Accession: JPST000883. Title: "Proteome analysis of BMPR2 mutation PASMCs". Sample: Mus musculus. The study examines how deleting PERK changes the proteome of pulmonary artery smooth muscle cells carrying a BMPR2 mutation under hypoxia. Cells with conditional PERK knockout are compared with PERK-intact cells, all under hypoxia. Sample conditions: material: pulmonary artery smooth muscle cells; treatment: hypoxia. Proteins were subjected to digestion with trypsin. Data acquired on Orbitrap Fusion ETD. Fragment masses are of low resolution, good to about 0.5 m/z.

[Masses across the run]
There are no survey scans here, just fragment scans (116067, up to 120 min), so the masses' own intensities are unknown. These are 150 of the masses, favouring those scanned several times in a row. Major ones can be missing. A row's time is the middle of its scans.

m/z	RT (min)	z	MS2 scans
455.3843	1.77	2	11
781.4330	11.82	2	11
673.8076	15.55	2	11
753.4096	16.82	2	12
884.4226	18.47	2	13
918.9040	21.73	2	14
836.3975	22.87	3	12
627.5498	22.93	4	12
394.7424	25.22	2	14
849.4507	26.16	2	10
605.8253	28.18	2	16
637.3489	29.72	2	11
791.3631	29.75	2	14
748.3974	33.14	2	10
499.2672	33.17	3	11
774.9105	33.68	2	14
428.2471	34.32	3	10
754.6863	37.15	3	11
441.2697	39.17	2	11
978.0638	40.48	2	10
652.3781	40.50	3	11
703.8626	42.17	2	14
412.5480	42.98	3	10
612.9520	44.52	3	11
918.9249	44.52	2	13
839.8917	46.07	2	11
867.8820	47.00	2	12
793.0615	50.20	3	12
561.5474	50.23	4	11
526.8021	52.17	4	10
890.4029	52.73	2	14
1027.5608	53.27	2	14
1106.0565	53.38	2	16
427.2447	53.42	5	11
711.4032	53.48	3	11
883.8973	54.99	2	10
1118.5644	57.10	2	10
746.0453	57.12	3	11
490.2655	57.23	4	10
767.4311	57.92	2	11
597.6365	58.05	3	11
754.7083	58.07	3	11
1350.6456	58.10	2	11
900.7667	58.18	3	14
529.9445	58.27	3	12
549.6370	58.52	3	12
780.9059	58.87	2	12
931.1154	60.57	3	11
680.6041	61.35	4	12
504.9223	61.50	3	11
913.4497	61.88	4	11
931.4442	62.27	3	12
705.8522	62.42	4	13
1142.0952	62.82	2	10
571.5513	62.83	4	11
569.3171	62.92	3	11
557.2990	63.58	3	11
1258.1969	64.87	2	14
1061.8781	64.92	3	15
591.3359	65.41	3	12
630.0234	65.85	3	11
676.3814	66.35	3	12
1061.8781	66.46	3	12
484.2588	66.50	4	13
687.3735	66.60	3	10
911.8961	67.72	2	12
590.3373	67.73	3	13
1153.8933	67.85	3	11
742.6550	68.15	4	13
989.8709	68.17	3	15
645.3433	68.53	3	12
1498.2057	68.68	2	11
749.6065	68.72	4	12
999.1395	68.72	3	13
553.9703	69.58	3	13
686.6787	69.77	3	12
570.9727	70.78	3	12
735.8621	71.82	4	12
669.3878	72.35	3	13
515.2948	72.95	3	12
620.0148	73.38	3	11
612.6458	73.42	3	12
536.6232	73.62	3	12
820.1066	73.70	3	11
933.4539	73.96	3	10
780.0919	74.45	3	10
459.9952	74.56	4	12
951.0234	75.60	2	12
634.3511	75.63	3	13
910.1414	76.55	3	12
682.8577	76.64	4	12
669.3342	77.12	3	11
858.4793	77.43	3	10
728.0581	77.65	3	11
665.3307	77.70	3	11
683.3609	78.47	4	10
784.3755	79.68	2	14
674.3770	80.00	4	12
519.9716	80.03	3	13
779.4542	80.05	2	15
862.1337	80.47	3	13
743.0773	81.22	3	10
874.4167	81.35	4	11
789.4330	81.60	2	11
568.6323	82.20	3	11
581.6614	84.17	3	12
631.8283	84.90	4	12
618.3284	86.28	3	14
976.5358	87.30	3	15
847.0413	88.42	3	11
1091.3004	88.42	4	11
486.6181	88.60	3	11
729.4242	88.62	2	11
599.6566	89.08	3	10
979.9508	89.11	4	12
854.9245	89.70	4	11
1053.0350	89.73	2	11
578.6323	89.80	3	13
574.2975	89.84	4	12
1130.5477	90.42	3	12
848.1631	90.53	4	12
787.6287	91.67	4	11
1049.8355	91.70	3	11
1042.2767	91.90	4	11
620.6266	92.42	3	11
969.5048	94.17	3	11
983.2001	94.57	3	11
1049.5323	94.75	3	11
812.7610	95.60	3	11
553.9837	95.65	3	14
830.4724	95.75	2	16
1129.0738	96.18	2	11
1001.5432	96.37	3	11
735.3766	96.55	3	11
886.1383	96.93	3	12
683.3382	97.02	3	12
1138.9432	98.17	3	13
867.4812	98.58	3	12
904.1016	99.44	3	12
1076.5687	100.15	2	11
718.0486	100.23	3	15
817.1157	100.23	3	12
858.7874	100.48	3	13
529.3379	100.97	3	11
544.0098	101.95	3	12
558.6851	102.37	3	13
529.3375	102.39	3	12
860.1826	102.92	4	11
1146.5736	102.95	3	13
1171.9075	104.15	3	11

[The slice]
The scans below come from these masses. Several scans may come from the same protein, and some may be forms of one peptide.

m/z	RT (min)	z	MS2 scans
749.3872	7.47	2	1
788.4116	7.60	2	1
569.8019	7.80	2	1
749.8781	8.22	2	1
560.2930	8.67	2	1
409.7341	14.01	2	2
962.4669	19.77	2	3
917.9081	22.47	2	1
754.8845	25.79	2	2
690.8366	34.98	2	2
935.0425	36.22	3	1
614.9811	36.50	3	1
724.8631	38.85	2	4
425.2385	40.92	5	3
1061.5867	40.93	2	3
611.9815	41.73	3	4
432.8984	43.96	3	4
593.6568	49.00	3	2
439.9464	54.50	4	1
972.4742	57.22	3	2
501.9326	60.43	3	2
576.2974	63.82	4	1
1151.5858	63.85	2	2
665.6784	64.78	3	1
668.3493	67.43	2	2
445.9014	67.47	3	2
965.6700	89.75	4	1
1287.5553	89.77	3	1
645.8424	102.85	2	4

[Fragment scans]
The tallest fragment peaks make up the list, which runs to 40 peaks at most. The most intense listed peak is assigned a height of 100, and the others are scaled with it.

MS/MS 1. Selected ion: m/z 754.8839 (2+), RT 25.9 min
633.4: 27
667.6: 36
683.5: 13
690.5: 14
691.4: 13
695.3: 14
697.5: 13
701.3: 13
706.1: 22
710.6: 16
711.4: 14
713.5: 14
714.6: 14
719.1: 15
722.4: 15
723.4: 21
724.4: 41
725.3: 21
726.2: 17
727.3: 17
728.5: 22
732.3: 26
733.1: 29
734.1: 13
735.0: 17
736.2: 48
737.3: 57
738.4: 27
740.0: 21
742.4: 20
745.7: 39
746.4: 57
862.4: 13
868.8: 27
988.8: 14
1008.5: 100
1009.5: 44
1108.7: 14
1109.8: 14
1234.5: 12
Shortlist:
* NEEKPVQMMFKK (prob. 0.90)
Assignments: 1008.5 y(8)+; 633.4 y(10)++; 697.5 b(6)+; 1234.5 b(10)+; 745.7 precursor-H2O++; 1009.5 y(8)+ isotope

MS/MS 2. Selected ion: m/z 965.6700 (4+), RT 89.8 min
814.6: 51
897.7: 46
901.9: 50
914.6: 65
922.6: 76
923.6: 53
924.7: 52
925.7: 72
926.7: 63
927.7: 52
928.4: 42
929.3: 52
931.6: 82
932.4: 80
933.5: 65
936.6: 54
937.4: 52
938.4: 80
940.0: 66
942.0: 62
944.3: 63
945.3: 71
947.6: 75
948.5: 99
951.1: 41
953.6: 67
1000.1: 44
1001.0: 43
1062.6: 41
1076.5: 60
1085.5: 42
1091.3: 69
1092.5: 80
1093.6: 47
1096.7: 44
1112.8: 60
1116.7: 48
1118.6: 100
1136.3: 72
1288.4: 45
Shortlist:
* WYTSYAC(+57.02)PEEPLEC(+57.02)MVTDPSMMEQYDLSSLVK (prob. 0.60)
Assignments: 922.6 y(16)++

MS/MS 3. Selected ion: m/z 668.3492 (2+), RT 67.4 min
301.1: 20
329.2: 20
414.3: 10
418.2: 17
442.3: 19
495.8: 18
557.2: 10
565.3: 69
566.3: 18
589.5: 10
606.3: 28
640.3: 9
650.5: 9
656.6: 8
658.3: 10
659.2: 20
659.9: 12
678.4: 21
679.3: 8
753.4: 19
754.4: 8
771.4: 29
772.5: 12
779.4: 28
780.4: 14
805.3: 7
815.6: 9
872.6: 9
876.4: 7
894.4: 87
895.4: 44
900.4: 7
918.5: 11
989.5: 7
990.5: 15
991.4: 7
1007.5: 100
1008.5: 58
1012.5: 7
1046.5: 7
Shortlist:
* ASGIIDTLFQDR (prob. 0.99)
Assignments: 418.2 y(3)+; 565.3 y(4)+; 678.4 y(5)+; 779.4 y(6)+; 894.4 y(7)+; 1007.5 y(8)+; 589.5 y(10)++; 329.2 b(4)+; 442.3 b(5)+; 557.2 b(6)+; 658.3 b(7)+; 771.4 b(8)+; 918.5 b(9)+; 1046.5 b(10)+; 876.4 y(7)-H2O+; 989.5 y(8)-H2O+; 990.5 y(8)-NH3+; 640.3 b(7)-H2O+; 753.4 b(8)-H2O+; 900.4 b(9)-H2O+; 301.1 a(4)+; 414.3 a(5)+; 659.2 precursor-H2O++; 566.3 y(4)+ isotope; 679.3 y(5)+ isotope; 754.4 b(8)-H2O+ isotope; 772.5 b(8)+ isotope; 780.4 y(6)+ isotope; 895.4 y(7)+ isotope; 991.4 y(8)-NH3+ isotope; 1008.5 y(8)+ isotope

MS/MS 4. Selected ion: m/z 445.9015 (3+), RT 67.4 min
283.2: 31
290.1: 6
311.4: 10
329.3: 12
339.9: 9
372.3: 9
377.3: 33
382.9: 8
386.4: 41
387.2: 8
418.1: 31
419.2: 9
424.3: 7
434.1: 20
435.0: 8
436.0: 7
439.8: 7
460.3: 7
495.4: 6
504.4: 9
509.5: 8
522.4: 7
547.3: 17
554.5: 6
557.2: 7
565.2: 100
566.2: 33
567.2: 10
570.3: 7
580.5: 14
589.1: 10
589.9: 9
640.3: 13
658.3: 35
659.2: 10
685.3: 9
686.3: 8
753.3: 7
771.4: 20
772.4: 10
The same neutral mass as scan 3, at another charge and at about the same time. Recurring here: scan 3's b(6)+, b(7)+, b(8)+, y(3)+ and y(4)+.
Shortlist:
* ASGIIDTLFQDR (prob. 0.99)
Assignments: 290.1 y(2)+; 418.1 y(3)+; 565.2 y(4)+; 283.2 y(4)++; 339.9 y(5)++; 504.4 y(8)++; 557.2 b(6)+; 658.3 b(7)+; 771.4 b(8)+; 386.4 b(8)++; 547.3 y(4)-H2O+; 424.3 b(5)-H2O+; 640.3 b(7)-H2O+; 753.3 b(8)-H2O+; 377.3 b(8)-H2O++; 419.2 y(3)+ isotope; 566.2 y(4)+ isotope; 659.2 b(7)+ isotope; 772.4 b(8)+ isotope

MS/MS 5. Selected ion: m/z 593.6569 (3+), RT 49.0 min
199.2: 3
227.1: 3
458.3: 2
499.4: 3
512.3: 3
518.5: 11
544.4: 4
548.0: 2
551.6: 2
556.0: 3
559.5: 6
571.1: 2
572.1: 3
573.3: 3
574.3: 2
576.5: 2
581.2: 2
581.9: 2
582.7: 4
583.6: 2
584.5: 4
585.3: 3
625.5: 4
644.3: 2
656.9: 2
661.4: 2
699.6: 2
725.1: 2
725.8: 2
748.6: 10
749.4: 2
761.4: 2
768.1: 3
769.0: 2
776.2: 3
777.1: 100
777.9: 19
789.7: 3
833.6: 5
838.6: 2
Shortlist:
* LLGPSFSHGPAAADGIIR (prob. 0.90)
Assignments: 573.3 y(5)+; 748.6 y(15)++; 777.1 y(16)++; 518.5 y(16)+++; 833.6 y(17)++; 227.1 b(2)+; 199.2 a(2)+; 574.3 y(5)+ isotope

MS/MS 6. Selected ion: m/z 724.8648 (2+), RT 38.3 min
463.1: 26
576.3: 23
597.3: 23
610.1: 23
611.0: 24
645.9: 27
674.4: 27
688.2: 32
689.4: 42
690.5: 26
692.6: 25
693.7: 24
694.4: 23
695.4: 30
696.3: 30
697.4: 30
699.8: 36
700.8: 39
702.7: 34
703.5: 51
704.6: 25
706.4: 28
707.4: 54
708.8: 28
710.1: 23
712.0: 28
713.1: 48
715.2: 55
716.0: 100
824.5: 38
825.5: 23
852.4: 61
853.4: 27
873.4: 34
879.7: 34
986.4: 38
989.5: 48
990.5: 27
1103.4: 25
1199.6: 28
Shortlist:
* TGATEHYLINVCK (prob. 0.99)
Assignments: 463.1 y(4)+; 576.3 y(5)+; 689.4 y(6)+; 852.4 y(7)+; 989.5 y(8)+; 645.9 y(11)++; 674.4 y(12)++; 597.3 b(6)+; 873.4 b(8)+; 986.4 b(9)+; 1199.6 b(11)+; 716.0 precursor-H2O++; 853.4 y(7)+ isotope; 990.5 y(8)+ isotope

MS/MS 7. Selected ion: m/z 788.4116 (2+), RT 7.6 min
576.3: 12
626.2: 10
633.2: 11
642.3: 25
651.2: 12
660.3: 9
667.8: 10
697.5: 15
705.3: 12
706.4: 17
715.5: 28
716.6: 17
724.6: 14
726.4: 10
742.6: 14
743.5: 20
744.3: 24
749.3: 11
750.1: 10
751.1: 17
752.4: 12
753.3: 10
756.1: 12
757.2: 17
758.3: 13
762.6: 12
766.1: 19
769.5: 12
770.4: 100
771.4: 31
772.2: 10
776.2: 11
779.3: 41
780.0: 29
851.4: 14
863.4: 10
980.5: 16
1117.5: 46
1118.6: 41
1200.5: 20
Shortlist:
* GSVSKHEFQAETKK (prob. 0.99)
Assignments: 576.3 y(5)+; 851.4 y(7)+; 980.5 y(8)+; 1117.5 y(9)+; 1200.5 b(11)+; 779.3 precursor-H2O++; 1118.6 y(9)+ isotope

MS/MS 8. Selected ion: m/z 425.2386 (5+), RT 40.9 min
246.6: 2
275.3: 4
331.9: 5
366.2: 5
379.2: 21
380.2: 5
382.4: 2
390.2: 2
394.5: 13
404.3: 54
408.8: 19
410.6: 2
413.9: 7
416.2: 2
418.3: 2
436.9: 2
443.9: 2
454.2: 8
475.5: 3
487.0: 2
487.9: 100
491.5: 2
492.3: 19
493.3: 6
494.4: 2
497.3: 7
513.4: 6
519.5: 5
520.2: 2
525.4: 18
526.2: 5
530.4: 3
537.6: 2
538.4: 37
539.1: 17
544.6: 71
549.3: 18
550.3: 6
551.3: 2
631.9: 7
Shortlist:
* HLAGLGLTEAIDKNKADLSR (prob. 0.90)
Assignments: 487.9 y(13)+++; 525.4 y(14)+++; 544.6 y(15)+++; 379.2 b(4)+; 492.3 b(5)+; 549.3 b(6)+; 539.1 b(11)++; 380.2 b(4)+ isotope; 493.3 b(5)+ isotope; 550.3 b(6)+ isotope

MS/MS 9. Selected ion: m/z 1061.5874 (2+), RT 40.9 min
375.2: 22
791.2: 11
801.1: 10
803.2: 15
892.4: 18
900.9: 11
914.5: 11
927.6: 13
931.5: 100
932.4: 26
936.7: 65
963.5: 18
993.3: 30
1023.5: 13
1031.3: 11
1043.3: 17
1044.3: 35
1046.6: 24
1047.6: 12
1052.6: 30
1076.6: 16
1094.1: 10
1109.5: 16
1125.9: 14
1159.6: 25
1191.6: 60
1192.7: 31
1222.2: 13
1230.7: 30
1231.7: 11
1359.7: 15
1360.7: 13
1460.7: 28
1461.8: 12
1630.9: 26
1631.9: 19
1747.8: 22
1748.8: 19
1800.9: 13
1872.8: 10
Shortlist:
* HLAGLGLTEAIDKNKADLSR (prob. 0.99)
Assignments: 375.2 y(3)+; 931.5 y(8)+; 1046.6 y(9)+; 1159.6 y(10)+; 1230.7 y(11)+; 1359.7 y(12)+; 1460.7 y(13)+; 1630.9 y(15)+; 1800.9 y(17)+; 900.9 y(17)++; 936.7 y(18)++; 993.3 y(19)++; 892.4 b(9)+; 963.5 b(10)+; 1076.6 b(11)+; 1191.6 b(12)+; 1747.8 b(17)+; 914.5 y(8)-NH3+; 927.6 y(18)-H2O++; 1052.6 precursor-H2O++; 932.4 y(8)+ isotope; 1047.6 y(9)+ isotope; 1192.7 b(12)+ isotope; 1231.7 y(11)+ isotope; 1360.7 y(12)+ isotope; 1461.8 y(13)+ isotope; 1631.9 y(15)+ isotope; 1748.8 b(17)+ isotope

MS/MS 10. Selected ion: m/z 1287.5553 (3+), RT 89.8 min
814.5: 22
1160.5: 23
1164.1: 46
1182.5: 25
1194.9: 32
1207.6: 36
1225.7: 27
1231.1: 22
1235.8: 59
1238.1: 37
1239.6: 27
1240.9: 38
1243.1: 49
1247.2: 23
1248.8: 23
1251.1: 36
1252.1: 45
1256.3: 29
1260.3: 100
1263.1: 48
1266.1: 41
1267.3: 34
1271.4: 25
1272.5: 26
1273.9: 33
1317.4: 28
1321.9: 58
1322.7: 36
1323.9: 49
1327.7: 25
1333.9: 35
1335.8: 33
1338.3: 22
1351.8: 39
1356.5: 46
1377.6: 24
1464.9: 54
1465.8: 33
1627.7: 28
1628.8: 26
Shortlist: unassigned

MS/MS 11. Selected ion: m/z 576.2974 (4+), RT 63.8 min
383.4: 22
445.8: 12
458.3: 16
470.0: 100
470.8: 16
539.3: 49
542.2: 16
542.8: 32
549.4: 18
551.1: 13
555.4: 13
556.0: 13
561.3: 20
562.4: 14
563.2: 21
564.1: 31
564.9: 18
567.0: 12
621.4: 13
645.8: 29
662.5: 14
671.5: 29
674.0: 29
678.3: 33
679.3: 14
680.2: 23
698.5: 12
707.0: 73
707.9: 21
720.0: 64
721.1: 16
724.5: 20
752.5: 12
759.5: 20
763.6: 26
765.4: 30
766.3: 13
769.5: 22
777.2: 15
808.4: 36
Shortlist:
* IDATSASMLASKFDVSGYPTIK (prob. 0.90)
Assignments: 458.3 y(4)+; 621.4 y(5)+; 678.3 y(6)+; 765.4 y(7)+; 564.1 y(10)++; 671.5 y(12)++; 707.0 y(13)++; 763.6 y(14)++; 777.2 b(8)+; 720.0 b(14)++; 769.5 b(15)++; 679.3 y(6)+ isotope; 766.3 y(7)+ isotope

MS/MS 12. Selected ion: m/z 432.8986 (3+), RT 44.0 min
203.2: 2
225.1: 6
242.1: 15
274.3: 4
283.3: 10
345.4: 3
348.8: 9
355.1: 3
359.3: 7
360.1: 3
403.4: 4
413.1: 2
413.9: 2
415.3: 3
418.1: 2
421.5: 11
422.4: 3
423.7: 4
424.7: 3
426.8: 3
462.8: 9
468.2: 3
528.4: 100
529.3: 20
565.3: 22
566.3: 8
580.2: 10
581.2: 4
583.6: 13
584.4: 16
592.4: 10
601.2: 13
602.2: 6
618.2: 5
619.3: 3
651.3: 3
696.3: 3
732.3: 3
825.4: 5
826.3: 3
Shortlist:
* LQMVEMPLAHK (prob. 0.99)
Assignments: 468.2 y(4)+; 565.3 y(5)+; 283.3 y(5)++; 696.3 y(6)+; 348.8 y(6)++; 825.4 y(7)+; 528.4 y(9)++; 592.4 y(10)++; 242.1 b(2)+; 601.2 b(5)+; 732.3 b(6)+; 415.3 b(7)++; 225.1 b(2)-NH3+; 462.8 y(8)++ or b(8)-H2O++; 583.6 y(10)-H2O++ or y(10)-NH3++; 566.3 y(5)+ isotope; 602.2 b(5)+ isotope; 826.3 y(7)+ isotope

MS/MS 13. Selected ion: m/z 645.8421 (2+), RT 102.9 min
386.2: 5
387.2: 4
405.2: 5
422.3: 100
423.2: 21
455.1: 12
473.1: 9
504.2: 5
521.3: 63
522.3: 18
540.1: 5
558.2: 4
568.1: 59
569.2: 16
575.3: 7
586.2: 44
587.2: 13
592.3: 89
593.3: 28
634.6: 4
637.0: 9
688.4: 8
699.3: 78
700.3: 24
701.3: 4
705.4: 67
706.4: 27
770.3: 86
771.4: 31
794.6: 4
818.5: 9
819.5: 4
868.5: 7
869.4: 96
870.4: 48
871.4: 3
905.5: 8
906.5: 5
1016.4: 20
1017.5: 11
Shortlist: unknown

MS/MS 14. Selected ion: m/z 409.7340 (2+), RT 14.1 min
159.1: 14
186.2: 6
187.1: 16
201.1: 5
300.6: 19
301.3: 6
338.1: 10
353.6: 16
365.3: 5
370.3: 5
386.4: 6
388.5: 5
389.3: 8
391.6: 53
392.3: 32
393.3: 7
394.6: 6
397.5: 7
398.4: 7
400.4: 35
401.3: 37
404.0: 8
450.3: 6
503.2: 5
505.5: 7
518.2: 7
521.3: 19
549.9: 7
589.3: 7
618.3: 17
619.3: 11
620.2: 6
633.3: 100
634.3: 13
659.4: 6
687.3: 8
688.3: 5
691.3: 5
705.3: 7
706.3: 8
Shortlist: no confident match

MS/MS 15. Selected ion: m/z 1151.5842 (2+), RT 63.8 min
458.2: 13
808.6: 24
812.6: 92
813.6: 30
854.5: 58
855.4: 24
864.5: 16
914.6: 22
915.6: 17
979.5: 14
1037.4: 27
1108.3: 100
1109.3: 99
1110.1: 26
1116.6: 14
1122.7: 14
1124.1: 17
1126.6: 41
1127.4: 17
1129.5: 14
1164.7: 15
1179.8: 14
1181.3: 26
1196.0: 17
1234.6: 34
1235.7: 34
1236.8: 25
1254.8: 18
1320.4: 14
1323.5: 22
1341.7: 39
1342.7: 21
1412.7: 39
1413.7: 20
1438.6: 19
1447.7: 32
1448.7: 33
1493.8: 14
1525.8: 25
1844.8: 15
Shortlist:
* IDATSASMLASKFDVSGYPTIK (prob. 0.90)
Assignments: 458.2 y(4)+; 864.5 y(8)+; 979.5 y(9)+; 1126.6 y(10)+; 1254.8 y(11)+; 1341.7 y(12)+; 1412.7 y(13)+; 1525.8 y(14)+; 1037.4 y(20)++; 1323.5 b(13)+; 1438.6 b(14)+; 1844.8 b(18)+; 1127.4 y(10)+ isotope; 1342.7 y(12)+ isotope; 1413.7 y(13)+ isotope

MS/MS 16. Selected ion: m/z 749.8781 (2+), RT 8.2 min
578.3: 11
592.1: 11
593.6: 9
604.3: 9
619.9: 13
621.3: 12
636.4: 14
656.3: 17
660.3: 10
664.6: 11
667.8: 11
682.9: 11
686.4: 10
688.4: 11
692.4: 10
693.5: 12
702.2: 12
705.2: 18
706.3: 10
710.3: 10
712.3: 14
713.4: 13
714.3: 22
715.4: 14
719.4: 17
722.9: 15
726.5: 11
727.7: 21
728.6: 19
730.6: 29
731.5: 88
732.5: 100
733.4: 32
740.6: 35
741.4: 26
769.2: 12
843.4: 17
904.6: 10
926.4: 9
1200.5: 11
Shortlist:
* LGKDGQEN(+0.98)GHITTK (prob. 0.70)
Assignments: 656.3 y(6)+; 1200.5 y(11)+; 693.5 y(13)++; 843.4 b(8)+; 710.3 b(7)-H2O+; 740.6 precursor-H2O++

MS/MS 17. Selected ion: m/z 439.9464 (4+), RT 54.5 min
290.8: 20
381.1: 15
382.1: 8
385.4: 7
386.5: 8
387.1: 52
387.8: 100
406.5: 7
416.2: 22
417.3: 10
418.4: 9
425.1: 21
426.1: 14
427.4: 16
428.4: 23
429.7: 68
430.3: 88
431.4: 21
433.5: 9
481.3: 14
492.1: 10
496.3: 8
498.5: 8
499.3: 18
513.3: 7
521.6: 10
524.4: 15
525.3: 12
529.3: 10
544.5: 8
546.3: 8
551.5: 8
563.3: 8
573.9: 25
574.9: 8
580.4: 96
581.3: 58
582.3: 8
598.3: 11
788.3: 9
Shortlist: none found

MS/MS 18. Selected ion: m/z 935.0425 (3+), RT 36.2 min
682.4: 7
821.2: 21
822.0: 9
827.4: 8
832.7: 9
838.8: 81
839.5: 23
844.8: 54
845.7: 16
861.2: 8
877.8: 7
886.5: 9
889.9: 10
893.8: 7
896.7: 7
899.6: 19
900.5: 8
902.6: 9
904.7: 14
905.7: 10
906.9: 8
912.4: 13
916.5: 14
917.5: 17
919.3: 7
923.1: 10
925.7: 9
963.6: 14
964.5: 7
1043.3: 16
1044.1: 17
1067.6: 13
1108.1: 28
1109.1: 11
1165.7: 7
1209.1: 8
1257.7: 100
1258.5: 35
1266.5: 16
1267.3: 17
Shortlist:
* EC(+57.02)PSDEC(+57.02)GAGVFMGSHFDRHYC(+57.02)GK (prob. 0.90)
Assignments: 682.4 y(11)++; 899.6 y(15)++; 963.6 y(17)++; 1043.3 y(18)++; 1108.1 y(19)++; 1165.7 y(20)++; 1209.1 y(21)++; 1257.7 y(22)++; 838.8 y(22)+++; 917.5 y(7)-H2O+ or b(8)-H2O+

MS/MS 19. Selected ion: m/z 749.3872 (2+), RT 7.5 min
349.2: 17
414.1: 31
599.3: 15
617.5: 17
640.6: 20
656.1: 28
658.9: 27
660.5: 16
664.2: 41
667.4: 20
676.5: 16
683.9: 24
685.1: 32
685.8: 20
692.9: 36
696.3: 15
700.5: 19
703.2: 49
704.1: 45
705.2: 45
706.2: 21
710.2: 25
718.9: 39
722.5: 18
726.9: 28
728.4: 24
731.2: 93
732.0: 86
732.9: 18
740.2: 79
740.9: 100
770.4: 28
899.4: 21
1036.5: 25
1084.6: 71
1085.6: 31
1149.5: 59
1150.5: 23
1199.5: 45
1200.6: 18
Shortlist:
* LGKDGQENGHITTK (prob. 0.99)
Assignments: 349.2 y(3)+; 770.4 y(7)+; 1084.6 y(10)+; 1199.5 y(11)+; 664.2 y(12)++; 692.9 y(13)++; 414.1 b(4)+; 728.4 b(7)+; 1036.5 b(10)+; 1149.5 b(11)+; 683.9 y(13)-H2O++; 599.3 y(5)+ or b(6)+; 899.4 y(8)+ or b(9)+; 740.2 precursor-H2O++; 1085.6 y(10)+ isotope; 1150.5 b(11)+ isotope; 1200.6 y(11)+ isotope

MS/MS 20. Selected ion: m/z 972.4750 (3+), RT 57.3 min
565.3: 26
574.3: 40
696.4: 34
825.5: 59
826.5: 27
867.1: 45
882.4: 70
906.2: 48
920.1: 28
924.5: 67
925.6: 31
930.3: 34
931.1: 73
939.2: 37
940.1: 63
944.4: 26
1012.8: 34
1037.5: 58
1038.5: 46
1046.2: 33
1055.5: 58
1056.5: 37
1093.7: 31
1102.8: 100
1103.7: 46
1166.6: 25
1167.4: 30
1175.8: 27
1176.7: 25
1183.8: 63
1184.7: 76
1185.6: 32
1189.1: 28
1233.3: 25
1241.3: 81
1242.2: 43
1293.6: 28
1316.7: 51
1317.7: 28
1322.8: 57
Relative to scan 12, this peptide measures about 1618.73 Da heavier. The peaks in common include scan 12's y(5)+, y(6)+ and y(7)+.
Shortlist:
* TGLYNYYDDEKEKLQMVEMPLAHK (prob. 0.90)
Assignments: 565.3 y(5)+; 696.4 y(6)+; 825.5 y(7)+; 924.5 y(8)+; 1055.5 y(9)+; 1183.8 y(10)+; 906.2 y(15)++; 1102.8 y(18)++; 1241.3 y(20)++; 1322.8 y(21)++; 882.4 y(21)+++; 920.1 y(22)+++; 939.2 y(23)+++; 867.1 b(14)++; 931.1 b(15)++; 1046.2 b(17)++; 1316.7 b(22)++; 1166.6 y(10)-NH3+; 826.5 y(7)+ isotope; 925.6 y(8)+ isotope; 1056.5 y(9)+ isotope

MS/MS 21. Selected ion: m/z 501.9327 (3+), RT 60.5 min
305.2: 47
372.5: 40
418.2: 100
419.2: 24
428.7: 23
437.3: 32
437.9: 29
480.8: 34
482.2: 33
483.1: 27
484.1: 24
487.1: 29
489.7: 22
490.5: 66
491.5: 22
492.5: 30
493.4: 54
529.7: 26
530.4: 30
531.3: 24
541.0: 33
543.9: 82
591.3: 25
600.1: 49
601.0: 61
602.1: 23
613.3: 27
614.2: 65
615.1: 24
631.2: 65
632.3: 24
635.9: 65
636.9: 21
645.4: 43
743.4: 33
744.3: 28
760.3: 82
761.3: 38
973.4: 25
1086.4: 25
Shortlist:
* IGNTGGMLDNILASK (prob. 0.90)
Assignments: 305.2 y(3)+; 418.2 y(4)+; 645.4 y(6)+; 760.3 y(7)+; 437.3 y(8)++; 631.2 b(7)+; 372.5 b(8)++; 973.4 b(10)+; 487.1 b(10)++; 1086.4 b(11)+; 543.9 b(11)++; 600.1 b(12)++; 635.9 b(13)++; 482.2 b(6)-H2O+; 613.3 b(7)-H2O+; 591.3 b(12)-H2O++; 428.7 y(8)-NH3++ or y(8)-H2O++; 419.2 y(4)+ isotope; 632.3 b(7)+ isotope; 761.3 y(7)+ isotope

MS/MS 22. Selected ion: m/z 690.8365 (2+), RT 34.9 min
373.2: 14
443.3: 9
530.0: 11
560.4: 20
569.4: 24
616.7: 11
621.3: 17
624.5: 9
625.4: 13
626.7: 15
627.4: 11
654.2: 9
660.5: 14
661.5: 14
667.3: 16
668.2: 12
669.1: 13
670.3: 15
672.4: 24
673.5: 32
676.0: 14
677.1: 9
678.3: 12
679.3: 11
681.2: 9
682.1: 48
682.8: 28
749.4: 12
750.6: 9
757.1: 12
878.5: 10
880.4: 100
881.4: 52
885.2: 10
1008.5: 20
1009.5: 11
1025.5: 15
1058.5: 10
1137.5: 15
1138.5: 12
Shortlist:
* NEEKPVQMMFK (prob. 0.90)
Assignments: 880.4 y(7)+; 1008.5 y(8)+; 1137.5 y(9)+; 569.4 y(9)++; 373.2 b(3)+; 667.3 y(5)-NH3+; 682.1 precursor-H2O++; 881.4 y(7)+ isotope; 1009.5 y(8)+ isotope; 1138.5 y(9)+ isotope

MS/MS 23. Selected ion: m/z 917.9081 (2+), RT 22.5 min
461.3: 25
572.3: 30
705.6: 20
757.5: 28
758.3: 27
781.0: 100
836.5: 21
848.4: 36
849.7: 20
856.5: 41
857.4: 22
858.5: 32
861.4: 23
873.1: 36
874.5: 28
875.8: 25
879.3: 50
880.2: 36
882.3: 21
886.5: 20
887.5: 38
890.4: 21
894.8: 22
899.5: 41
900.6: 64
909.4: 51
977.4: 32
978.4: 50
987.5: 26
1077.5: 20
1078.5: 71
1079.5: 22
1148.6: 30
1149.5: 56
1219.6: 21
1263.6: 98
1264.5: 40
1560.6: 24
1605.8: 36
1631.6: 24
Shortlist:
* NC(+57.02)PEDAAVC(+57.02)AVDKNGSK (prob. 0.90)
Assignments: 978.4 y(9)+; 1077.5 y(10)+; 1148.6 y(11)+; 1219.6 y(12)+; 1560.6 y(15)+; 781.0 y(15)++; 861.4 y(16)++

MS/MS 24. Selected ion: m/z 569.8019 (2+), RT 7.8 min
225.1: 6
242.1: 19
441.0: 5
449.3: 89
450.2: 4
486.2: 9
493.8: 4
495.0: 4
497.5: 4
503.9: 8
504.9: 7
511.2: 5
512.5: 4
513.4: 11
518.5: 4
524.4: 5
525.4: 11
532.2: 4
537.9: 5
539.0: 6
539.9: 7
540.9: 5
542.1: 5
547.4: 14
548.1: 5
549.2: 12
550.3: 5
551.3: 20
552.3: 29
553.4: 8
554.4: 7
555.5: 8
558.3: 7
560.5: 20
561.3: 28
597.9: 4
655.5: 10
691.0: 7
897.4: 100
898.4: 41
Shortlist:
* LQPSQVHSSR (prob. 0.90)
Assignments: 486.2 y(4)+; 897.4 y(8)+; 449.3 y(8)++; 513.4 y(9)++; 242.1 b(2)+; 225.1 b(2)-NH3+; 898.4 y(8)+ isotope

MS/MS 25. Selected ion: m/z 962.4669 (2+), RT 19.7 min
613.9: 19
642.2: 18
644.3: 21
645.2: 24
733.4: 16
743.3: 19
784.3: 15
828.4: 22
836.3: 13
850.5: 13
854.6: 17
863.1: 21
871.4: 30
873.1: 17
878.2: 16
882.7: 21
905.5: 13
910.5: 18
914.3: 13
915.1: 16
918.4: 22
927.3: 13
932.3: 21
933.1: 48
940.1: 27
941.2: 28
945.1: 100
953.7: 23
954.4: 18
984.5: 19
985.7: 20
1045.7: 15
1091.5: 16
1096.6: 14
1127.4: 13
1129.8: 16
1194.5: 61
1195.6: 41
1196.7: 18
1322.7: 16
Shortlist:
* AQSGNGSQPLLQTAHDSGR (prob. 0.99)
Assignments: 642.2 y(6)+; 743.3 y(7)+; 871.4 y(8)+; 984.5 y(9)+; 1194.5 y(11)+; 1322.7 y(12)+; 863.1 y(17)++; 953.7 precursor-H2O++; 1195.6 y(11)+ isotope

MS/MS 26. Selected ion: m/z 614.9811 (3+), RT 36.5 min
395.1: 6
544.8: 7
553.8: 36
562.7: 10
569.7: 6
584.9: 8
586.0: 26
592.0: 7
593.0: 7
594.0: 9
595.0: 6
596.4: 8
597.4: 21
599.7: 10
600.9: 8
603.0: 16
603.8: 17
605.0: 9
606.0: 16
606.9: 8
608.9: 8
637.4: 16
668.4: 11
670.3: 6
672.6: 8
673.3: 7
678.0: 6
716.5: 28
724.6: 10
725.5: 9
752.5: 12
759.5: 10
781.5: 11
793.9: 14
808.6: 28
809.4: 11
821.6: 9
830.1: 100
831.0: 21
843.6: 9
Shortlist:
* SPPLLESPDASRESMVK (prob. 0.99)
Assignments: 603.8 y(11)++; 668.4 y(12)++; 781.5 y(14)++; 830.1 y(15)++; 553.8 y(15)+++; 395.1 b(4)+; 637.4 b(6)+; 821.6 b(8)+

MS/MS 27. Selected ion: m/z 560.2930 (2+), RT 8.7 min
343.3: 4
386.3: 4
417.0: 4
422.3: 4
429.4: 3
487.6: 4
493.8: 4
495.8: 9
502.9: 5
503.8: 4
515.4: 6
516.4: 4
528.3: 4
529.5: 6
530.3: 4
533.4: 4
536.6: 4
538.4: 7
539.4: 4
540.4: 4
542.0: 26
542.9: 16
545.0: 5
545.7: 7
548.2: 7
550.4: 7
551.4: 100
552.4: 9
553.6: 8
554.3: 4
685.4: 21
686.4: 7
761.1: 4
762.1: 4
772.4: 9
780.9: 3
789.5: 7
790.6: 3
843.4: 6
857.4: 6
Shortlist: no peptide assigned

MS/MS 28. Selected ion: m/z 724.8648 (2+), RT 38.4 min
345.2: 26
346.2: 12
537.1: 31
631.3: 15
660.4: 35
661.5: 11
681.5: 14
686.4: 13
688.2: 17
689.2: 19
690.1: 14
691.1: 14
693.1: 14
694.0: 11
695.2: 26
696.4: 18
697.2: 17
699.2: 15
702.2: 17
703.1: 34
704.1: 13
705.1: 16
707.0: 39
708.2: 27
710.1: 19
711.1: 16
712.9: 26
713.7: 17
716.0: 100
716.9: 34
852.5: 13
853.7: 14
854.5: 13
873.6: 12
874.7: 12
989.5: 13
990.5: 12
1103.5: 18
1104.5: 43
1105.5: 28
Same precursor as scan 6 and at about the same time. The peaks in common include scan 6's b(8)+, y(6)+, y(7)+ and y(8)+.
Shortlist:
* TGATEHYLINVCK (prob. 0.60)
Assignments: 689.2 y(6)+; 345.2 y(6)++; 852.5 y(7)+; 989.5 y(8)+; 873.6 b(8)+; 716.0 precursor-H2O++

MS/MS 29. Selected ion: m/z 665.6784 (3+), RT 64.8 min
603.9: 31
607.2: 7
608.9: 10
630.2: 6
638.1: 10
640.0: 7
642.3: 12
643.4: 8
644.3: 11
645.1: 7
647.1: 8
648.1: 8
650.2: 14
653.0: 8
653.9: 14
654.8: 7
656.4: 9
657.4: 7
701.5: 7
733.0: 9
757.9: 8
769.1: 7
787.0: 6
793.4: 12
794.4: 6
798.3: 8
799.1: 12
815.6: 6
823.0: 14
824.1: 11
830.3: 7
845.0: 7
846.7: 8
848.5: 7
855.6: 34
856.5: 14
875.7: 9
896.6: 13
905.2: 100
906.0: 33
Shortlist:
* SVVNMEWDKIWAFNKK (prob. 0.95)
Assignments: 607.2 y(5)+; 793.4 y(6)+; 733.0 y(11)++; 798.3 y(12)++; 855.6 y(13)++; 905.2 y(14)++; 603.9 y(14)+++; 642.3 b(6)-H2O+; 794.4 y(6)+ isotope

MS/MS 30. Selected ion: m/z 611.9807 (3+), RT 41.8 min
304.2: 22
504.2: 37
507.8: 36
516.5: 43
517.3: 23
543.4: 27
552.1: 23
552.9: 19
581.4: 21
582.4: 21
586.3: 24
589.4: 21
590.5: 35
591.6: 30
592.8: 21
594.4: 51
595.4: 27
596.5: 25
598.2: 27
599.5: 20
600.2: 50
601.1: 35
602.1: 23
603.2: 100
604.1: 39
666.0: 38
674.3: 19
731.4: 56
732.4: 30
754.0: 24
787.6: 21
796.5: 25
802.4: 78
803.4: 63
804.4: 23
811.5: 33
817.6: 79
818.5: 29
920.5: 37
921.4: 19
Shortlist:
* SLDKVMETQAQVDELK (prob. 0.99)
Assignments: 504.2 y(4)+; 603.2 y(5)+; 731.4 y(6)+; 802.4 y(7)+; 516.5 y(9)++; 817.6 y(14)++; 674.3 b(6)+; 552.1 b(10)++; 666.0 b(12)++; 586.3 y(5)-NH3+; 543.4 b(5)+ or b(10)-H2O++; 604.1 y(5)+ isotope; 732.4 y(6)+ isotope

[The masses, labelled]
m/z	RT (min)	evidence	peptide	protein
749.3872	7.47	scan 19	LGKDGQENGHITTK	Igf2r
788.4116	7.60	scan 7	GSVSKHEFQAETKK	Trap1
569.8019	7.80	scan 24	LQPSQVHSSR	Spry2
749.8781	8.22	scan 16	LGKDGQEN(+0.98)GHITTK (uncertain)	Igf2r, if the peptide is right
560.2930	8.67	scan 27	no label	-
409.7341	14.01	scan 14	no label	-
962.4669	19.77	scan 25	AQSGNGSQPLLQTAHDSGR	Spry2
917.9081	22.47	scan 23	NC(+57.02)PEDAAVC(+57.02)AVDKNGSK	Igf2r
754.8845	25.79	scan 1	NEEKPVQMMFKK	Serpinb6
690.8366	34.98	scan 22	NEEKPVQMMFK	Serpinb6
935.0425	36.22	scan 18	EC(+57.02)PSDEC(+57.02)GAGVFMGSHFDRHYC(+57.02)GK	Rps27a
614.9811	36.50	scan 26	SPPLLESPDASRESMVK	Snx17
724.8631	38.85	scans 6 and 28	TGATEHYLINVCK	Igf2r
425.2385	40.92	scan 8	HLAGLGLTEAIDKNKADLSR	Serpinh1
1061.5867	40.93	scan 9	HLAGLGLTEAIDKNKADLSR	Serpinh1
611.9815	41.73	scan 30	SLDKVMETQAQVDELK	Vamp7
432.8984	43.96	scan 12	LQMVEMPLAHK	Serpinh1
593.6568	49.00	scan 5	LLGPSFSHGPAAADGIIR	Spry2
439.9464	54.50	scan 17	no label	-
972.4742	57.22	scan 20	TGLYNYYDDEKEKLQMVEMPLAHK	Serpinh1
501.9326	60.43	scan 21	IGNTGGMLDNILASK	Acly
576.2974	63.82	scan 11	IDATSASMLASKFDVSGYPTIK	Pdia4
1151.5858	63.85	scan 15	IDATSASMLASKFDVSGYPTIK	Pdia4
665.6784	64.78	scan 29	SVVNMEWDKIWAFNKK	Eprs1
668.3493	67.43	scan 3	ASGIIDTLFQDR	Clu
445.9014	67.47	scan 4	ASGIIDTLFQDR	Clu
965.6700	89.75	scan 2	WYTSYAC(+57.02)PEEPLEC(+57.02)MVTDPSMMEQYDLSSLVK (uncertain)	Igf2r, if the peptide is right
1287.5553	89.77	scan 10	no label	-
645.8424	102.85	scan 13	no label	-

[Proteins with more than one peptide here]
- Scans 1 and 22: 2 peptides of Serpin B6 (Serpinb6, Q60854). These scans cover residues 194-205 of its 378 residues.
- Scans 5, 24 and 25: 3 peptides of Protein sprouty homolog 2 (Spry2, Q9QXV8). These scans cover residues 5-23, 94-103 and 134-151 of its 315 residues.
- Scans 6, 19 and 23: 3 peptides of Cation-independent mannose-6-phosphate receptor (Igf2r, Q07113). These scans cover residues 524-540, 1390-1402 and 2371-2384 of its 2483 residues. Scans 2, 16 and 28 may belong here too.
- Scans 8, 9, 12 and 20: 3 peptides of Serpin H1 (Serpinh1, P19324). These scans cover residues 239-262 and 319-338 of its 417 residues.